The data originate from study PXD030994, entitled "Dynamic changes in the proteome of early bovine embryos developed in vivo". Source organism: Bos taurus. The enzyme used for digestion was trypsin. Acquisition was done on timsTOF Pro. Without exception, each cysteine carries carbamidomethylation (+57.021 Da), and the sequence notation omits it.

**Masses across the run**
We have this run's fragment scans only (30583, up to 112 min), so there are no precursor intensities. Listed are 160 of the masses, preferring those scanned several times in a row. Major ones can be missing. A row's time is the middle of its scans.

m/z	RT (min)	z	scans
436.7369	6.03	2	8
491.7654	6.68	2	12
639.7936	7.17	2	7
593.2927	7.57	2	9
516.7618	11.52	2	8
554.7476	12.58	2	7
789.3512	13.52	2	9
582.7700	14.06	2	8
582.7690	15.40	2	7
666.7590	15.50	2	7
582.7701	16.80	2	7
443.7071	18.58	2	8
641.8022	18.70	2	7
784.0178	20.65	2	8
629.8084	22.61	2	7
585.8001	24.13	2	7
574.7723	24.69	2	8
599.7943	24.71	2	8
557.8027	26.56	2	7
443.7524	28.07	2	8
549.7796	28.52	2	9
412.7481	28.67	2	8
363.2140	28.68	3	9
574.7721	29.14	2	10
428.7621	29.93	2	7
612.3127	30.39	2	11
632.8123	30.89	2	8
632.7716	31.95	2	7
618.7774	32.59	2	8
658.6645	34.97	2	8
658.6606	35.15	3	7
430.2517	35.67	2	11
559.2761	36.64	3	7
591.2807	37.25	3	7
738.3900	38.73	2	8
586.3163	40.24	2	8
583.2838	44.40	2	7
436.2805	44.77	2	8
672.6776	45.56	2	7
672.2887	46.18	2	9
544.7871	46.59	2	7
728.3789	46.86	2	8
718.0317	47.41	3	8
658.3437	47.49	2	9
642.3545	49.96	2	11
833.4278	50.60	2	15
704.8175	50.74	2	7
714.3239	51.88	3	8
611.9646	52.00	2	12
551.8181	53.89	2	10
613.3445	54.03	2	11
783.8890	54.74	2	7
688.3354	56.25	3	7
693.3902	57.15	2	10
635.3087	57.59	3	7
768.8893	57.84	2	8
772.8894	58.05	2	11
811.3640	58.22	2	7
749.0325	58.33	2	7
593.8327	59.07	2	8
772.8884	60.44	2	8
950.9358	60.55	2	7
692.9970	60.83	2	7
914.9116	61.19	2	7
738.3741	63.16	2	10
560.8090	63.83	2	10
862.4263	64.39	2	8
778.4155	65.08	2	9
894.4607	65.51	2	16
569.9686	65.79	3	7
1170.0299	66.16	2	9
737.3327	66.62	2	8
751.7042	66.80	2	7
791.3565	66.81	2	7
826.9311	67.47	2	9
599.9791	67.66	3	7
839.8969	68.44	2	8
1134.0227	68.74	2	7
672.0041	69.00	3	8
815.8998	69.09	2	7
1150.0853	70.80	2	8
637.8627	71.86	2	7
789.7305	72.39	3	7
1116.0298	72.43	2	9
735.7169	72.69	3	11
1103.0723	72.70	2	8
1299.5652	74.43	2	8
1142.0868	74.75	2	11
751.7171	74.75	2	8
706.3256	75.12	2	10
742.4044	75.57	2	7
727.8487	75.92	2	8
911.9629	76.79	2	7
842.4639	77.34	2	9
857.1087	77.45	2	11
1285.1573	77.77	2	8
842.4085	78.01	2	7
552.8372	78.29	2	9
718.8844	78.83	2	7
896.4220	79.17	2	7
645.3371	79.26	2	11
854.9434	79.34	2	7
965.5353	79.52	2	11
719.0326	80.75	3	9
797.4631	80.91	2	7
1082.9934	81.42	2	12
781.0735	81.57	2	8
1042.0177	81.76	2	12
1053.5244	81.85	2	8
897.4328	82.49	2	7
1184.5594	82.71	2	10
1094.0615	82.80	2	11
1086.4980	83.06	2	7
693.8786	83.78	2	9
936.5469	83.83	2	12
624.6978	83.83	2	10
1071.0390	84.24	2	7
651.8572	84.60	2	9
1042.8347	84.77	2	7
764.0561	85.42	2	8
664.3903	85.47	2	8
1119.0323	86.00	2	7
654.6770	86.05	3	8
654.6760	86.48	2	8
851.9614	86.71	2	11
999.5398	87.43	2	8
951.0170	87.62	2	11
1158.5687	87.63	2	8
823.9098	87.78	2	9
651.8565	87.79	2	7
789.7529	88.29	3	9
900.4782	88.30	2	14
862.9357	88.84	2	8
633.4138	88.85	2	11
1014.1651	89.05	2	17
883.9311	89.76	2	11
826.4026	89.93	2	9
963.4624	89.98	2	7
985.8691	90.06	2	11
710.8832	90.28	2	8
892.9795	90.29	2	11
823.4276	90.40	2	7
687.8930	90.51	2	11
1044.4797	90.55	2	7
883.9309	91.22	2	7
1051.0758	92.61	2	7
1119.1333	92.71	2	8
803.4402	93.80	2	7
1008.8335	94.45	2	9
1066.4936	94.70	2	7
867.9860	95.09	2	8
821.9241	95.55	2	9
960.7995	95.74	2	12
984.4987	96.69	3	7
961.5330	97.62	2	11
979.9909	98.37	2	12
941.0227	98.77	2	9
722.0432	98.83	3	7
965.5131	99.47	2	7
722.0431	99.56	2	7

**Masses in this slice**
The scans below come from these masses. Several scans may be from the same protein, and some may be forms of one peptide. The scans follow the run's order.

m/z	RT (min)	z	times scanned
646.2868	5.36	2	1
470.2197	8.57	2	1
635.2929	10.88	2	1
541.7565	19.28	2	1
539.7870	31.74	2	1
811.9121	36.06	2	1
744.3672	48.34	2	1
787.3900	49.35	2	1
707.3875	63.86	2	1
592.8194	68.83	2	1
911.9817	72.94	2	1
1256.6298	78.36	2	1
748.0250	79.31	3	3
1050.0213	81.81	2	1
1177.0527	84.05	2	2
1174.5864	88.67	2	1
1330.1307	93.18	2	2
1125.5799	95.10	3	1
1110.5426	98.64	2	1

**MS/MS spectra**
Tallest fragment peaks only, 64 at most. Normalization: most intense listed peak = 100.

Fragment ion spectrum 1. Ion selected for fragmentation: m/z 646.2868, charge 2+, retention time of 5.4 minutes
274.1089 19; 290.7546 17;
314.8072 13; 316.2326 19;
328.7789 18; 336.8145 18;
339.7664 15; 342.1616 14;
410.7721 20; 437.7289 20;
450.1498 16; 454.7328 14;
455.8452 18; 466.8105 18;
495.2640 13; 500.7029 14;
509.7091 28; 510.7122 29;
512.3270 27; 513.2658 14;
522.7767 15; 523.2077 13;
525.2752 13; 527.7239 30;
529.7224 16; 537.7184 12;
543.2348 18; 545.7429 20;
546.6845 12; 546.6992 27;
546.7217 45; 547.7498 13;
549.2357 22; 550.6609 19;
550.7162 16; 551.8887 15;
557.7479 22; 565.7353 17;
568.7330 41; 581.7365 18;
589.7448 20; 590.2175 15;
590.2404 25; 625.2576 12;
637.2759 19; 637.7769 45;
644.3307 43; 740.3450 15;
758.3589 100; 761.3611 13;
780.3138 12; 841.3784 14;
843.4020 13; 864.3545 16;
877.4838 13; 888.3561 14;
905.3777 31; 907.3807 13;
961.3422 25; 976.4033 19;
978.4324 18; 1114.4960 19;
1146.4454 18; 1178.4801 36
Assigned peaks:
644.33 y(6)
758.36 y(7) +N
1178.48 y(11)
589.74 y(11)++
537.72 b(10)++
495.26 y(5)-H2O
740.35 y(7)-H2O
888.36 y(8)-NH3
1114.50 y(11)-CH4SO
557.75 y(11)-CH4SO++
637.28 precursor-H2O++
637.78 precursor-NH3++
Assignment: ISDAM[Oxidation]NMGHTAK [90%]
Protein: Ubiquinone biosynthesis protein COQ9, mitochondrial (COQ9, Q2NL34)

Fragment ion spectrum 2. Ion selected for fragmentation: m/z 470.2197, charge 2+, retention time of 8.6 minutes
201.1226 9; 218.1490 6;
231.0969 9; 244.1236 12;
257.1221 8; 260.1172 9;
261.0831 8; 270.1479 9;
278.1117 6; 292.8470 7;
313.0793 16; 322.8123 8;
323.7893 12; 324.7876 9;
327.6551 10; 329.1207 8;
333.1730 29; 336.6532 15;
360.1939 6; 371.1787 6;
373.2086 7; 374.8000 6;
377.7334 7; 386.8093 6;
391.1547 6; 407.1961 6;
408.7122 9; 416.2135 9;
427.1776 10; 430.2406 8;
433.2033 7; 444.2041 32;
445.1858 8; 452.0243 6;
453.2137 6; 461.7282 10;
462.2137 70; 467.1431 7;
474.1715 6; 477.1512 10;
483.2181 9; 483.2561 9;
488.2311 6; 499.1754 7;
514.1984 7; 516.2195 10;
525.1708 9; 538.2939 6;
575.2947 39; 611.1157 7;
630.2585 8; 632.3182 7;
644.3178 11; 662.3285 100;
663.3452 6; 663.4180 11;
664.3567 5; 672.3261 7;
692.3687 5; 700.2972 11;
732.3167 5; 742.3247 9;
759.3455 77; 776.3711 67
Assigned peaks:
218.15 y(2) +AK
333.17 y(3) +D
462.21 y(4) +E
575.29 y(5) +L
662.33 y(6) +S
776.37 y(7) +N
278.11 b(2) +YN
201.12 y(2)-NH3
444.20 y(4)-H2O
445.19 y(4)-NH3
644.32 y(6)-H2O
759.35 y(7)-NH3
261.08 b(2)-NH3
Assignment: YNSLEDAK [99%]
Protein: Thioredoxin domain-containing protein 5 (TXNDC5, A0A3Q1LUG9)

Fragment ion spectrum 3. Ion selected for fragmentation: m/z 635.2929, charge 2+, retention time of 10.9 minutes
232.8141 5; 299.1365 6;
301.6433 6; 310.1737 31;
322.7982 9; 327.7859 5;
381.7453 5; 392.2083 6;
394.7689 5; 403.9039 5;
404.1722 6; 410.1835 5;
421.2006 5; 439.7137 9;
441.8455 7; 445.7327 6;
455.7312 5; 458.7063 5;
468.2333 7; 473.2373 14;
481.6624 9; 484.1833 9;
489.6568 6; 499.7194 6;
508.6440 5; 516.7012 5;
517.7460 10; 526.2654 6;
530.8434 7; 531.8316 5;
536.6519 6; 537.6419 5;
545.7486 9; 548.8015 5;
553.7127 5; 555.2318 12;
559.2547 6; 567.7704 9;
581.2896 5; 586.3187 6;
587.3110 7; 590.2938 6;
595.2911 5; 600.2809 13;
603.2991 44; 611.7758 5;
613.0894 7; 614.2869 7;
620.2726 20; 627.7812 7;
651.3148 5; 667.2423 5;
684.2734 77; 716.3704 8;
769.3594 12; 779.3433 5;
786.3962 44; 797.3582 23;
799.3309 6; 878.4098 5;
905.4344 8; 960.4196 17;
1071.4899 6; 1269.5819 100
Assigned peaks:
310.17 y(2) +YK
473.24 y(3) +Y
586.32 y(4) +I
786.40 y(6) +AE
526.27 y(8)++ +QH
555.23 b(5)
684.27 b(6) +E
797.36 b(7) +I
960.42 b(8) +Y
517.75 y(8)-NH3++
620.27 b(6)-CH4SO
667.24 b(6)-NH3
779.34 b(7)-H2O
769.36 a(7)
603.30 precursor-CH4SO++
1269.58 precursor
Assignment: AM[Oxidation]QHAEIYYK [99%]
Protein: Polysaccharide biosynthesis domain containing 1 (PBDC1, F1MV85)

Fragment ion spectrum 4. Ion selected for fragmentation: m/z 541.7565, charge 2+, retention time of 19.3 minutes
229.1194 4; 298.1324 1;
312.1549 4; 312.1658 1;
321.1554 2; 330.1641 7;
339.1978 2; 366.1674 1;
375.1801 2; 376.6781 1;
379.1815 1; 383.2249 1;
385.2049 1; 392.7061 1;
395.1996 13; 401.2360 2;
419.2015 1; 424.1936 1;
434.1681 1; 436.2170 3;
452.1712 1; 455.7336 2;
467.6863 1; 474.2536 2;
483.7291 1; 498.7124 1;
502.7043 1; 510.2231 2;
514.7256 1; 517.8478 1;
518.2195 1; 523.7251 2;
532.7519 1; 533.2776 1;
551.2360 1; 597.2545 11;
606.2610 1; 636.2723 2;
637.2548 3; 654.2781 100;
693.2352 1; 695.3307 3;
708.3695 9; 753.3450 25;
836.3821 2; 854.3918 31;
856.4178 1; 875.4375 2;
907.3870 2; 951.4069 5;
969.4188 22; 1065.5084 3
Assigned peaks:
395.20 y(3) +GYR
510.22 y(4) +D
597.25 y(5) +S
654.28 y(6) +G
753.35 y(7) +V
854.39 y(8) +T
969.42 y(9) +D
330.16 b(3) +LDT
321.16 y(2)-NH3
636.27 y(6)-H2O
637.25 y(6)-NH3
836.38 y(8)-H2O
951.41 y(9)-H2O
312.15 b(3)-H2O
532.75 precursor-H2O++
Assignment: LDTVGSDGYR [99%]
Protein: Prostaglandin F2 receptor negative regulator (PTGFRN, F1MT41)

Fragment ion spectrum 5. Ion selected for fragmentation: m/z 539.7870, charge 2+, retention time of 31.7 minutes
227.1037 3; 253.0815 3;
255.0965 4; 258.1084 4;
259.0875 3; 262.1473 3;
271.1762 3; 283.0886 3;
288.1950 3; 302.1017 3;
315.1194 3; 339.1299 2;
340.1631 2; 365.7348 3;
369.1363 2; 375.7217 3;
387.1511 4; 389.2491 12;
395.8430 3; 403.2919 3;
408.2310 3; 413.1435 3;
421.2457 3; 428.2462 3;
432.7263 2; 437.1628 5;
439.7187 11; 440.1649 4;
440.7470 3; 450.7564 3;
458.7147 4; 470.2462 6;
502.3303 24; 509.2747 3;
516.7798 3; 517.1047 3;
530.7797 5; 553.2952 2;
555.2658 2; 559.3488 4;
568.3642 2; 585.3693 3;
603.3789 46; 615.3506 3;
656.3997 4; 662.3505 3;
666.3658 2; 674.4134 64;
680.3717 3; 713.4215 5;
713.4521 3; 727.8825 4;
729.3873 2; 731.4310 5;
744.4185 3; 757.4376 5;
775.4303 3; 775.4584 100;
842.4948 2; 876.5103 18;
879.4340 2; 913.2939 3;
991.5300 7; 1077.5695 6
Assigned peaks:
288.20 y(2) +IR
389.25 y(3) +T
502.33 y(4) +L
603.38 y(5) +T
674.41 y(6) +A
775.46 y(7) +T
876.51 y(8) +T
991.53 y(9) +D
271.18 y(2)-NH3
585.37 y(5)-H2O
656.40 y(6)-H2O
757.44 y(7)-H2O
387.15 b(4)-H2O
530.78 precursor-H2O++
Assignment: SDTTATLTIR [99%]
Protein: Ig-like domain-containing protein (A0ABI0P7L9)

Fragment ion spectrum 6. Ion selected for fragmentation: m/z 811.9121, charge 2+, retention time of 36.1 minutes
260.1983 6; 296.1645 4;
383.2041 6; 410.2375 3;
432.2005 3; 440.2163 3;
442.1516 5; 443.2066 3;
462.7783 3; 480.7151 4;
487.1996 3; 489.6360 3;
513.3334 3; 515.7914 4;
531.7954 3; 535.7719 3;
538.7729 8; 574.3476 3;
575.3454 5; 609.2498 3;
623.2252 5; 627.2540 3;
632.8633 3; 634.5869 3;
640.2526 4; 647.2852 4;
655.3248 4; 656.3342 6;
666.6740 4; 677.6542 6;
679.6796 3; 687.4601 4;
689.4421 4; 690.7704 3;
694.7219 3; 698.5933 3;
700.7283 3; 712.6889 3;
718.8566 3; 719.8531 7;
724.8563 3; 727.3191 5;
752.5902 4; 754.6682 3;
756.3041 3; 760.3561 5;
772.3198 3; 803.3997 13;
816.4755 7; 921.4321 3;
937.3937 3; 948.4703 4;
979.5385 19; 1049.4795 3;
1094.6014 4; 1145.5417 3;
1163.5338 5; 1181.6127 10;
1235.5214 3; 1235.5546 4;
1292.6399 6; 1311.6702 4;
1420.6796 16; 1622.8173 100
Assigned peaks:
260.20 y(2) +IK
574.35 y(5) +EGK
816.48 y(7) +EL
979.54 y(8) +Y
655.32 y(11)++ +ESN
719.85 y(12)++ +E
443.21 b(4)
1049.48 b(9)
1235.55 b(11) +EG
538.77 y(9)-NH3++
1292.64 y(11)-NH3
1420.68 y(12)-H2O
296.16 b(3)-H2O
627.25 b(6)-NH3
803.40 precursor-NH3++
1622.82 precursor
Assignment: ALEESNYELEGKIK [99%]
Protein: Keratin, type I cytoskeletal 10 (KRT10, P13645, Homo sapiens) (or a close relative), a common contaminant

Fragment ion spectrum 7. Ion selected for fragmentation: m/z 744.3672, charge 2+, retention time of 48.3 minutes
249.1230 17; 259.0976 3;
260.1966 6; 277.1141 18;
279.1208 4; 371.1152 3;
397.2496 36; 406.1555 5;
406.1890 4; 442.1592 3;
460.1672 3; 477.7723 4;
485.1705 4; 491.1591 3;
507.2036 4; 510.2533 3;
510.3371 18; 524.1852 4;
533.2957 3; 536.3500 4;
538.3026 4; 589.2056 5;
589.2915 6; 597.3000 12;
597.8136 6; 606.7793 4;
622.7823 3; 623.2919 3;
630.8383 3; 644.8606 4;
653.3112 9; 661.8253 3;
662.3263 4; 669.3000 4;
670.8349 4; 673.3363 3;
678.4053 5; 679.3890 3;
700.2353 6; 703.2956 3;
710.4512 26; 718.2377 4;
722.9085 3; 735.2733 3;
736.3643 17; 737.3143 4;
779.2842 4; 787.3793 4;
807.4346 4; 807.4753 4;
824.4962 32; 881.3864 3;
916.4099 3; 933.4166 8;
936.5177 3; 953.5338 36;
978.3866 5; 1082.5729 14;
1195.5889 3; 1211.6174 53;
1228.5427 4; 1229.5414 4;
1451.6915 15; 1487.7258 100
Assigned peaks:
260.20 y(2) +LK
397.25 y(3) +H
510.34 y(4) +L
710.45 y(6) +SL
824.50 y(7) +N
953.53 y(8) +E
1082.57 y(9) +E
1211.62 y(10) +E
670.83 y(11)++ +E
277.11 b(2) +FE
406.16 b(3) +E
978.39 b(8)
1228.54 b(10) +LH
807.48 y(7)-NH3
936.52 y(8)-NH3
597.30 y(10)-H2O++
661.83 y(11)-H2O++
662.33 y(11)-NH3++
249.12 a(2)
1487.73 precursor
460.17 internal EENS
1229.54 b(10) 13C
Assignment: FEEEENSLLHLK [99%]
Protein: Serum paraoxonase/arylesterase 2 (PON2, Q58DS7)

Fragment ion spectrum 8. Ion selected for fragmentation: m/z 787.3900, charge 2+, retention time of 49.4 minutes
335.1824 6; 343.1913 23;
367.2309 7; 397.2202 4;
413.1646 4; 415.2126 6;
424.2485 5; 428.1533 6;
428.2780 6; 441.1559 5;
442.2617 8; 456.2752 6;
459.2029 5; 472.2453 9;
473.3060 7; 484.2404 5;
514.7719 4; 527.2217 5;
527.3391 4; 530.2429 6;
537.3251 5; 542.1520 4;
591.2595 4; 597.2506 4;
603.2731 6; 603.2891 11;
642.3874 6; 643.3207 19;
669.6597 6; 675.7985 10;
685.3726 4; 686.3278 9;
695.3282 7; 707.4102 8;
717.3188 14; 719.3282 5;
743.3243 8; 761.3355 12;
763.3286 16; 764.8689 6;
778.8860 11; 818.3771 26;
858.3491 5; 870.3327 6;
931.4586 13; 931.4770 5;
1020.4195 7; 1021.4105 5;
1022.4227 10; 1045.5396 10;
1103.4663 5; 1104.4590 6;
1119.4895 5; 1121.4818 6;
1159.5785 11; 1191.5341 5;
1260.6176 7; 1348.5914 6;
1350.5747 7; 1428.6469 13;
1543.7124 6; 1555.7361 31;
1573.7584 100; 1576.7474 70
Assigned peaks:
472.25 y(4)
603.29 y(5) +M
717.32 y(6) +N
818.38 y(7) +T
931.46 y(8) +L
1159.58 y(10) +DL
1260.62 y(11) +T
695.33 y(12)++ +E
415.21 b(4)
530.24 b(5) +D
643.32 b(6) +L
686.33 y(12)-H2O++
778.89 precursor-NH3++
442.26 internal LLTN
459.20 internal LETD
Assignment: ALETDLLTNMHTSK [99%]
Protein: Neurotensin/neuromedin N (NTS, P01156)

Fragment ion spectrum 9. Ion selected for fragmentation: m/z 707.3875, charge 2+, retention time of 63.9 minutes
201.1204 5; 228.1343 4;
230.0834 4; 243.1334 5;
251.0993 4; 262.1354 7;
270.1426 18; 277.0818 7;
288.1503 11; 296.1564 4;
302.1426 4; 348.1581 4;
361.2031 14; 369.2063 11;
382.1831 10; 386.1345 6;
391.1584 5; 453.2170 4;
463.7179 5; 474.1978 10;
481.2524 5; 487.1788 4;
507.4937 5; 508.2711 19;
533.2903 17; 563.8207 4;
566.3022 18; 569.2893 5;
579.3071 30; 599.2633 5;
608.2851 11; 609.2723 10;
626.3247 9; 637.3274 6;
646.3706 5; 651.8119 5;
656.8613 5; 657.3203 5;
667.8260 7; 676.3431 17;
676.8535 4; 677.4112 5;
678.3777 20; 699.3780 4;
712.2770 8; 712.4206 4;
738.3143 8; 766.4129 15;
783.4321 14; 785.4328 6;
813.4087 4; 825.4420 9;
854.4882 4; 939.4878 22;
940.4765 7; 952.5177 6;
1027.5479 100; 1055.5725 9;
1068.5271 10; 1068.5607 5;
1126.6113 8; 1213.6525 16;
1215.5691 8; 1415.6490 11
Assigned peaks:
262.14 y(2) +DK
533.29 y(5) +ALS
646.37 y(6) +L
783.43 y(7) +H
1027.55 y(9) +PF
1126.61 y(10) +V
563.82 y(10)++
1213.65 y(11) +S
656.86 y(12)++ +V
201.12 b(2) +TV
288.15 b(3) +S
952.52 b(9)
766.41 y(7)-NH3
270.14 b(3)-H2O
369.21 b(4)-H2O
382.18 internal PFH
481.25 internal VPFH
566.30 internal PFHLA
Assignment: TVSVPFHLALSDK [99%]
Protein: RAB3 GTPase activating non-catalytic protein subunit 2 (RAB3GAP2, A0AAA9T768)
Looks chimeric with: TVM[Oxidation]ENFVAFVDK, 2+, precursor 708.34. Ions: b(3) 348.16, y(3) 361.20, y(4) 508.27, y(5) 579.31, y(6) 678.38, y(7) 825.44, y(8) 939.49, y(9) 1068.53, y(10) 1215.57

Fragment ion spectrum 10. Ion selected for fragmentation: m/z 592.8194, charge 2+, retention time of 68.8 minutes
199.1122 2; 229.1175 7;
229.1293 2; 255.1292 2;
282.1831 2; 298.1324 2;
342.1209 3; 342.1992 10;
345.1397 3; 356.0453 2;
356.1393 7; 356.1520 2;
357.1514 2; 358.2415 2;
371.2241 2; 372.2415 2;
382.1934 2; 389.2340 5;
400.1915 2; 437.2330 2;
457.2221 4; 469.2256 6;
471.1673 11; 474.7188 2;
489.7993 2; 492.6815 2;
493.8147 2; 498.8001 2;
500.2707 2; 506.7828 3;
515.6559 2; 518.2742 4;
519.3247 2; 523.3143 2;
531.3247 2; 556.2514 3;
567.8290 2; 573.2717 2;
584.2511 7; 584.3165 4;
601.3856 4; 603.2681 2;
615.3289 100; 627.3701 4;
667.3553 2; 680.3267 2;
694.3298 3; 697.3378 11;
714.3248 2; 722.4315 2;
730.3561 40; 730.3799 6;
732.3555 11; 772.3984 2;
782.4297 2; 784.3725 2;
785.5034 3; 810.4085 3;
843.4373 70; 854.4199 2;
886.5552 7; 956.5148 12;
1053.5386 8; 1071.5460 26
Assigned peaks:
389.23 y(3) +ELK
518.27 y(4) +E
615.33 y(5) +P
730.36 y(6) +D
843.44 y(7) +L
956.51 y(8) +I
1071.55 y(9) +D
229.12 b(2) +ID
342.20 b(3) +I
667.36 b(6) +LDP
371.22 y(3)-H2O
500.27 y(4)-H2O
1053.54 y(9)-H2O
584.32 precursor-NH3++
356.14 internal PEE
457.22 internal DILD
469.23 internal PEEL
471.17 internal DPEE
Assignment: IDILDPEELK [99%]
Protein: Polysaccharide biosynthesis domain containing 1 (PBDC1, F1MV85)

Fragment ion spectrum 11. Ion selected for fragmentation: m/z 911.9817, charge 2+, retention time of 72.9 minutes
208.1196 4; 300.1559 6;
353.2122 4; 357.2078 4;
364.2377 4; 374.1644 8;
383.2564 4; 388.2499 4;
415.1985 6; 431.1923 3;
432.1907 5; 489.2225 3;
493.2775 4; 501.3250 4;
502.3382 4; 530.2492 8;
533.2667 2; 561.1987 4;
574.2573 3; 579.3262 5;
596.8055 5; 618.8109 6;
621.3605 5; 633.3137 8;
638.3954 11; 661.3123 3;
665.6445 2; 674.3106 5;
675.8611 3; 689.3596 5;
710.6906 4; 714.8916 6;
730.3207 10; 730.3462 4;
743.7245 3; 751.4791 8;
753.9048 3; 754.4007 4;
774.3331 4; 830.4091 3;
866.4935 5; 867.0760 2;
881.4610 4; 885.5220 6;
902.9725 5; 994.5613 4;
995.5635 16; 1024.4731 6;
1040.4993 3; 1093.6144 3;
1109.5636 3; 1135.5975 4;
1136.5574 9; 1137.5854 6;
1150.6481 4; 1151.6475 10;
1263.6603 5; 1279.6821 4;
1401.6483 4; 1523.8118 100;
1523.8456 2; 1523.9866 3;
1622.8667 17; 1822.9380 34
Assigned peaks:
388.25 y(3) +QIK
638.40 y(5) +HI
751.48 y(6) +L
866.49 y(7) +D
994.56 y(8) +Q
1093.61 y(9) +V
1150.65 y(10) +G
1279.68 y(11) +E
1523.81 y(13) +PF
1622.87 y(14) +V
300.16 b(3) +EAV
730.35 b(7)
621.36 y(5)-NH3
753.90 y(13)-NH3++
830.41 b(15)-NH3++
902.97 precursor-H2O++
431.19 internal PFEG
754.40 y(13)-NH3++ 13C
Assignment: EAVPFEGVQDLHIQIK [99%]
Protein: Complement C3 (LOC528040, E1B805)

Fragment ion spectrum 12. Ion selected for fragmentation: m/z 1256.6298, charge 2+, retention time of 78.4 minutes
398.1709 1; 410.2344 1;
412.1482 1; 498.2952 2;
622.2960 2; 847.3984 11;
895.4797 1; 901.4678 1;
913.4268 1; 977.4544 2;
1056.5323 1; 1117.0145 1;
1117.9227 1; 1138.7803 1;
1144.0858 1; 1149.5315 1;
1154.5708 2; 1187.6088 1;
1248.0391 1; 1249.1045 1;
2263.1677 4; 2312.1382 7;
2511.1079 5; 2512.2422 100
Assigned peaks:
622.30 y(6)
847.40 y(9) +PGA
1187.61 y(12) +VLQ
2312.14 y(23)
895.48 b(9)
1154.57 b(11) +CV
2512.24 precursor
Assignment: LSPAQLGDICVGNVLQPGAGATM[Oxidation]AR [90%]
Protein: Acetyl-CoA acyltransferase 1 (ACAA1, Q3ZC41)

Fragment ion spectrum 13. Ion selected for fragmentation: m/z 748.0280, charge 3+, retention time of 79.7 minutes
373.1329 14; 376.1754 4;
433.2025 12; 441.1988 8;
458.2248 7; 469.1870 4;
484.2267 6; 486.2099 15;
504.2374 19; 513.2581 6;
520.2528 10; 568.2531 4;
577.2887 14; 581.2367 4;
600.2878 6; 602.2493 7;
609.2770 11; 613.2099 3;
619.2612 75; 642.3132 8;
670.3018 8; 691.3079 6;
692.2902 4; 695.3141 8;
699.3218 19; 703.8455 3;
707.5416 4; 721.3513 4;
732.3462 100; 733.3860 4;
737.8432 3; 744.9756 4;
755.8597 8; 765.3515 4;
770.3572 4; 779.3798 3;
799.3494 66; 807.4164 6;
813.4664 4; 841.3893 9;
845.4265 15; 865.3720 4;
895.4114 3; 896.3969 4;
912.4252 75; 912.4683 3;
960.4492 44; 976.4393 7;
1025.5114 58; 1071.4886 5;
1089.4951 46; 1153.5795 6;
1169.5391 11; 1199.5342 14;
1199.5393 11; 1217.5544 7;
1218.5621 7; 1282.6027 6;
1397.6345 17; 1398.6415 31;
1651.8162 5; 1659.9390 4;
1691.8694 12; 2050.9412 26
Assigned peaks:
376.18 y(3) +NDK
433.20 y(4) +G
504.24 y(5) +A
619.26 y(6) +D
732.35 y(7) +L
845.43 y(8) +I
960.45 y(9) +D
1089.50 y(10) +E
1217.55 y(11) +Q
609.28 y(11)++
484.23 b(4)
670.30 b(5) +W
799.35 b(6) +E
912.43 b(7) +L
1025.51 b(8) +I
513.26 b(8)++
1153.58 b(9) +Q
577.29 b(9)++
1282.60 b(10) +E
1397.63 b(11) +D
699.32 b(11)++
755.86 b(12)++ +I
1071.49 y(10)-H2O
1199.54 y(11)-H2O
895.41 b(7)-NH3
373.13 internal QED
581.24 internal QHWE
1218.56 y(11) 13C
Assignment: AFQHWELIQEDILDAGNDK [99%]
Protein: Neurotensin/neuromedin N (NTS, P01156)

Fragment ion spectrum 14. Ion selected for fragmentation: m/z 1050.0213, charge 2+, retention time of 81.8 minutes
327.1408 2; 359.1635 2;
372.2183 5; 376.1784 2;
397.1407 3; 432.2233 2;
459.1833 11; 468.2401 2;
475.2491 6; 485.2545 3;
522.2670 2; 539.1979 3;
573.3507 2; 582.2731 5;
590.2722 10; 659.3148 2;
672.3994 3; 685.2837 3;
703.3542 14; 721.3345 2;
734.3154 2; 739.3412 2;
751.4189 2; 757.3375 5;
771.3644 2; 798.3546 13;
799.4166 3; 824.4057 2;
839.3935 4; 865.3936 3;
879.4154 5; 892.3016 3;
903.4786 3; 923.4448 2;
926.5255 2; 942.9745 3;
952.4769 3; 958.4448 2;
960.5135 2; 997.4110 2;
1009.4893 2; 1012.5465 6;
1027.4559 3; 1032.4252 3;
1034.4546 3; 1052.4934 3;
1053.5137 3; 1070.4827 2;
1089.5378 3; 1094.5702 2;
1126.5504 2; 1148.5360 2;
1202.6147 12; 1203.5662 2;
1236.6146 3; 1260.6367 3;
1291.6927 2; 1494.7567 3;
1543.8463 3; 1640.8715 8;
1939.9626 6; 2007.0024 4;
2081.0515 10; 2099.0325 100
Assigned peaks:
376.18 y(3) +NDK
475.25 y(4) +V
590.27 y(5) +D
703.35 y(6) +I
1202.61 y(11)
1543.85 y(14) +ELV
1640.87 y(15) +P
459.18 b(5)
685.28 b(7) +PE
798.35 b(8) +L
799.42 y(7)-NH3
539.20 b(6)-NH3
879.42 b(9)-H2O
2099.03 precursor
Assignment: GTGQDPELVADSILIDVNDK [90%]
Protein: Complement C3 (LOC528040, E1B805)

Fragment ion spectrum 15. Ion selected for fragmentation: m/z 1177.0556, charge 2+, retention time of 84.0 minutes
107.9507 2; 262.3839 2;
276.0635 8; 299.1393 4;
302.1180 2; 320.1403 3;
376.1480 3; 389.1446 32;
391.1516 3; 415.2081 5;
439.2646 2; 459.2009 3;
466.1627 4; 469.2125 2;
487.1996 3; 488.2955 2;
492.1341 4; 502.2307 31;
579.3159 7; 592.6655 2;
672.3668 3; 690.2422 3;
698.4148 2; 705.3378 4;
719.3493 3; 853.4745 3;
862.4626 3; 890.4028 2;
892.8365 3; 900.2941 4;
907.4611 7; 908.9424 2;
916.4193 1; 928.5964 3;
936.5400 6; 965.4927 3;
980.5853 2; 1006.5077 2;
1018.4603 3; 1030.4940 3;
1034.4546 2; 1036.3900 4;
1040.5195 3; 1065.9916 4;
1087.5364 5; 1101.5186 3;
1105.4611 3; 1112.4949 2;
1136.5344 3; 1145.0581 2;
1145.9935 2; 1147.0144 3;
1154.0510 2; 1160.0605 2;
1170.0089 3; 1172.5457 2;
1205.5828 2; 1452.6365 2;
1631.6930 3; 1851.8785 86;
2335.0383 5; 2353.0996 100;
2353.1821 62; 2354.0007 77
Assigned peaks:
579.32 y(5)
907.46 y(8) +AEQ
719.35 y(13)++
1851.88 y(17)
276.06 b(2) +DC
389.14 b(3) +L
502.23 b(4) +I
916.42 b(8)
1145.06 precursor-CH4SO++
2353.10 precursor
Assignment: DCLIPM[Oxidation]GITSENVAEQFGISR [90%]
Protein: Acetyl-CoA acyltransferase 1 (ACAA1, Q3ZC41)

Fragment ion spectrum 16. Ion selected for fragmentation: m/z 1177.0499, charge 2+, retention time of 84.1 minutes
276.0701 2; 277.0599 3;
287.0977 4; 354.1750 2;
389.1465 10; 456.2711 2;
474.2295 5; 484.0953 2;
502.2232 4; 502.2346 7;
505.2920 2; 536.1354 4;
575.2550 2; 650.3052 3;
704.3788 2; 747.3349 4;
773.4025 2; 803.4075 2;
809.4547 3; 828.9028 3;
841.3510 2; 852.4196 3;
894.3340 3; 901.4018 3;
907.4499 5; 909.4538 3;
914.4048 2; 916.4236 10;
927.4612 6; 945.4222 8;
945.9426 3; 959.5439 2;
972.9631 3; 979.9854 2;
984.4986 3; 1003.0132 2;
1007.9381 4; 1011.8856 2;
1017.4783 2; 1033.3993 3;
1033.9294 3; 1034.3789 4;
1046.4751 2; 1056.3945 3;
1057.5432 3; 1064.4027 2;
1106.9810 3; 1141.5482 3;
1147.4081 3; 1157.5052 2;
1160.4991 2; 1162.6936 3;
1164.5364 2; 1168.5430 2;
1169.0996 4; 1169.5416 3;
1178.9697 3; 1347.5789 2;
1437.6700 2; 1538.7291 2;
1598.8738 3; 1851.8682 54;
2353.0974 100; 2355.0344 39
The same precursor as scan 15 and at about the same time. Recurring here: scan 15's b(2), b(3), b(4), b(8), y(8) and y(17).
Assigned peaks:
907.45 y(8)
1437.67 y(13)
1851.87 y(17)
276.07 b(2) +DC
389.15 b(3) +L
502.23 b(4) +I
916.42 b(8)
1017.48 b(9) +T
1347.58 b(12) +SEN
852.42 b(8)-CH4SO
1169.54 b(11)-CH4SO
1168.54 precursor-NH3++
2353.10 precursor
Assignment: DCLIPM[Oxidation]GITSENVAEQFGISR [90%]
Protein: Acetyl-CoA acyltransferase 1 (ACAA1, Q3ZC41)

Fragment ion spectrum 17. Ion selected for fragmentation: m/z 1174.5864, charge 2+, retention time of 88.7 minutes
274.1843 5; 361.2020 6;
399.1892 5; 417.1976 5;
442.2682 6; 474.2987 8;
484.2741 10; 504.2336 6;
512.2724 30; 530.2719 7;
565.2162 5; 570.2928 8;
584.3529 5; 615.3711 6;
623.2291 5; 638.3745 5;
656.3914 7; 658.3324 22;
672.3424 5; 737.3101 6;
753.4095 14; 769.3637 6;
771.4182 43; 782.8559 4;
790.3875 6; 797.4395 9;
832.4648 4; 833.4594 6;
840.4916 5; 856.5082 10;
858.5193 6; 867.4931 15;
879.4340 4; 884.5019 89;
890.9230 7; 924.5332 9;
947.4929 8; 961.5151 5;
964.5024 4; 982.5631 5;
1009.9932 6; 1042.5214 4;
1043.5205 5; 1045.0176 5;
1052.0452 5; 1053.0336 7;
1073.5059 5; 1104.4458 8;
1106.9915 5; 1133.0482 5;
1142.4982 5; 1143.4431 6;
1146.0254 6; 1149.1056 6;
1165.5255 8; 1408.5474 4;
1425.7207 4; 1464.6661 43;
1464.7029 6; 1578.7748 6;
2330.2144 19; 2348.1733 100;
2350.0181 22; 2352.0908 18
Assigned peaks:
274.18 y(2) +VR
474.30 y(4) +IS
832.46 y(7) +PNF
947.49 y(8) +D
1464.67 y(13)
1009.99 y(18)++
417.20 b(4)
530.27 b(5) +I
658.33 b(6) +Q
771.42 b(7) +L
884.50 b(8) +L
399.19 b(4)-H2O
512.27 b(5)-H2O
753.41 b(7)-H2O
867.49 b(8)-NH3
856.51 a(8)
2348.17 precursor
Assignment: DLTSIQLLPSGEM[Oxidation]DPNFISVR [90%]
Protein: RAB3 GTPase activating non-catalytic protein subunit 2 (RAB3GAP2, A0AAA9T768)

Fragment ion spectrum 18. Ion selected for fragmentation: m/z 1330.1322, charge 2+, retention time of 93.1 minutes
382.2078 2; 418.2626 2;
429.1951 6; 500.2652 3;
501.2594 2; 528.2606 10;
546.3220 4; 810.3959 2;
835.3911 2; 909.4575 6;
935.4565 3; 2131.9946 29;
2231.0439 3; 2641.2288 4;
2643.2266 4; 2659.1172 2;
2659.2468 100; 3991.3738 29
Assigned peaks:
418.26 y(4)
546.32 y(5) +Q
835.39 y(7) +CE
2131.99 y(18)
2231.04 y(19) +V
429.20 b(4)
528.26 b(5) +V
810.40 b(8) +PNA
909.46 b(9) +V
500.27 a(5)
2659.25 precursor
382.21 internal VPNA
Assignment: AEEVVPNAVYQFSQYVCEQTGLK [90%]
Protein: MICOS complex subunit MIC13 (MICOS13, A0AAA9TCD6)

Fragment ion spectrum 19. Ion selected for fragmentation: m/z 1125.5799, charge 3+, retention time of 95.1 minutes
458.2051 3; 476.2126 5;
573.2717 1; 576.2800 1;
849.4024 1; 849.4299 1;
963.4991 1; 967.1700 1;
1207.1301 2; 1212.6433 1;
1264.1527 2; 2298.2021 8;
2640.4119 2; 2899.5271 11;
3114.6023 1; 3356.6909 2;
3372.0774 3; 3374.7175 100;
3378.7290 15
Assigned peaks:
2298.20 y(21)
1207.13 y(22)++ +D
2899.53 y(26)
3114.60 y(28) +SQ
476.21 b(4)
573.27 b(5) +P
849.43 b(7) +YL
458.21 b(4)-H2O
3374.72 precursor
Assignment: M[Oxidation]LSQPYLLDPSITLGQYVQPHGVSVVDFVR [60%]; else another sequence or form [40%]
Protein: Elongation factor Ts, mitochondrial (TSFM, P43896), if the peptide is right

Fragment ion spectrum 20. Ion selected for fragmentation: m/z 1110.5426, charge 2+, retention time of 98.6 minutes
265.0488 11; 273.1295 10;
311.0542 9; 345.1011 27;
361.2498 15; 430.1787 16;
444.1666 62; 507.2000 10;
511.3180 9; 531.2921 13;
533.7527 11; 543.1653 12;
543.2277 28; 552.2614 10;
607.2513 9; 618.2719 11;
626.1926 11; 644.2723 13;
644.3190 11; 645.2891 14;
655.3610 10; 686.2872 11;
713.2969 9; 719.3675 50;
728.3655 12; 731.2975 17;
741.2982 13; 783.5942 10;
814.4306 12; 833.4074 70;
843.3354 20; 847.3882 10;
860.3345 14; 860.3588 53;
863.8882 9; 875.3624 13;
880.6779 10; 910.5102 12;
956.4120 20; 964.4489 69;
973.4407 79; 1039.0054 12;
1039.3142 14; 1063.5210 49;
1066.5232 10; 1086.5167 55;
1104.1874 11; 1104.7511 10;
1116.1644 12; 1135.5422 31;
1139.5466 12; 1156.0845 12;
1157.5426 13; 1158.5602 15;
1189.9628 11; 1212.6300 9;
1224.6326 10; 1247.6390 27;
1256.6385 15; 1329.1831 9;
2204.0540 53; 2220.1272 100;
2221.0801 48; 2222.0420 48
Assigned peaks:
719.37 y(6)
833.41 y(7) +N
964.45 y(8) +M
1063.52 y(9) +V
1247.64 y(11) +LA
345.10 b(3) +NDD
444.17 b(4) +V
860.36 b(8)
973.44 b(9) +L
1086.52 b(10) +L
1256.64 b(12) +AV
713.30 b(7)-H2O
843.34 b(8)-NH3
956.41 b(9)-NH3
1139.55 b(11)-H2O
Assignment: NDDVVTSELLAVMNGDWTLK [99%]
Protein: Prostaglandin F2 receptor negative regulator (PTGFRN, F1MT41)

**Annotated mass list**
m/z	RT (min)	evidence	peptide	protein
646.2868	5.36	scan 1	ISDAM[Oxidation]NMGHTAK	COQ9
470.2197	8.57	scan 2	YNSLEDAK	TXNDC5
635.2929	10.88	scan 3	AM[Oxidation]QHAEIYYK	PBDC1
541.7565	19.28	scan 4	LDTVGSDGYR	PTGFRN
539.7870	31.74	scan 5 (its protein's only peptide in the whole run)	SDTTATLTIR	Ig-like domain-containing protein (A0ABI0P7L9) (rests on one peptide)
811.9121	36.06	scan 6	ALEESNYELEGKIK	KRT10 of Homo sapiens (or a close relative), a contaminant
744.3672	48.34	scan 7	FEEEENSLLHLK	PON2
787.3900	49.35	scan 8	ALETDLLTNMHTSK	NTS
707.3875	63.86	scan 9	TVSVPFHLALSDK	RAB3GAP2
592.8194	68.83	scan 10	IDILDPEELK	PBDC1
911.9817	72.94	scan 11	EAVPFEGVQDLHIQIK	Complement C3 (E1B805)
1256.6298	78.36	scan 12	LSPAQLGDICVGNVLQPGAGATM[Oxidation]AR	ACAA1
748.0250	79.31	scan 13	AFQHWELIQEDILDAGNDK	NTS
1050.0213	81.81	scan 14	GTGQDPELVADSILIDVNDK	Complement C3 (E1B805)
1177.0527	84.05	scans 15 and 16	DCLIPM[Oxidation]GITSENVAEQFGISR	ACAA1
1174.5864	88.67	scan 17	DLTSIQLLPSGEM[Oxidation]DPNFISVR	RAB3GAP2
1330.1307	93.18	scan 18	AEEVVPNAVYQFSQYVCEQTGLK	MICOS13
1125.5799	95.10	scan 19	M[Oxidation]LSQPYLLDPSITLGQYVQPHGVSVVDFVR (uncertain)	TSFM, if the peptide is right
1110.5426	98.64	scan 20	NDDVVTSELLAVMNGDWTLK	PTGFRN

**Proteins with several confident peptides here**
- Scans 3 and 10: 2 peptides of Polysaccharide biosynthesis domain containing 1 (PBDC1, F1MV85). These scans cover residues 43-52 and 84-93 of its 219 residues.
- Scans 4 and 20: 2 peptides of Prostaglandin F2 receptor negative regulator (PTGFRN, F1MT41). These scans cover residues 222-231 and 455-474 of its 879 residues.
- Scans 8 and 13: 2 peptides of Neurotensin/neuromedin N (NTS, P01156). These scans cover residues 32-45 and 115-133 of its 170 residues.
- Scans 9 and 17: 2 peptides of RAB3 GTPase activating non-catalytic protein subunit 2 (RAB3GAP2, A0AAA9T768). These scans cover residues 537-549 and 1196-1216 of its 1396 residues.
- Scans 11 and 14: 2 peptides of Complement C3 (LOC528040, E1B805). These scans cover residues 537-556 and 1286-1301 of its 1662 residues.
- Scans 12, 15 and 16: 2 peptides of Acetyl-CoA acyltransferase 1 (ACAA1, Q3ZC41). These scans cover residues 78-102 and 176-196 of its 424 residues.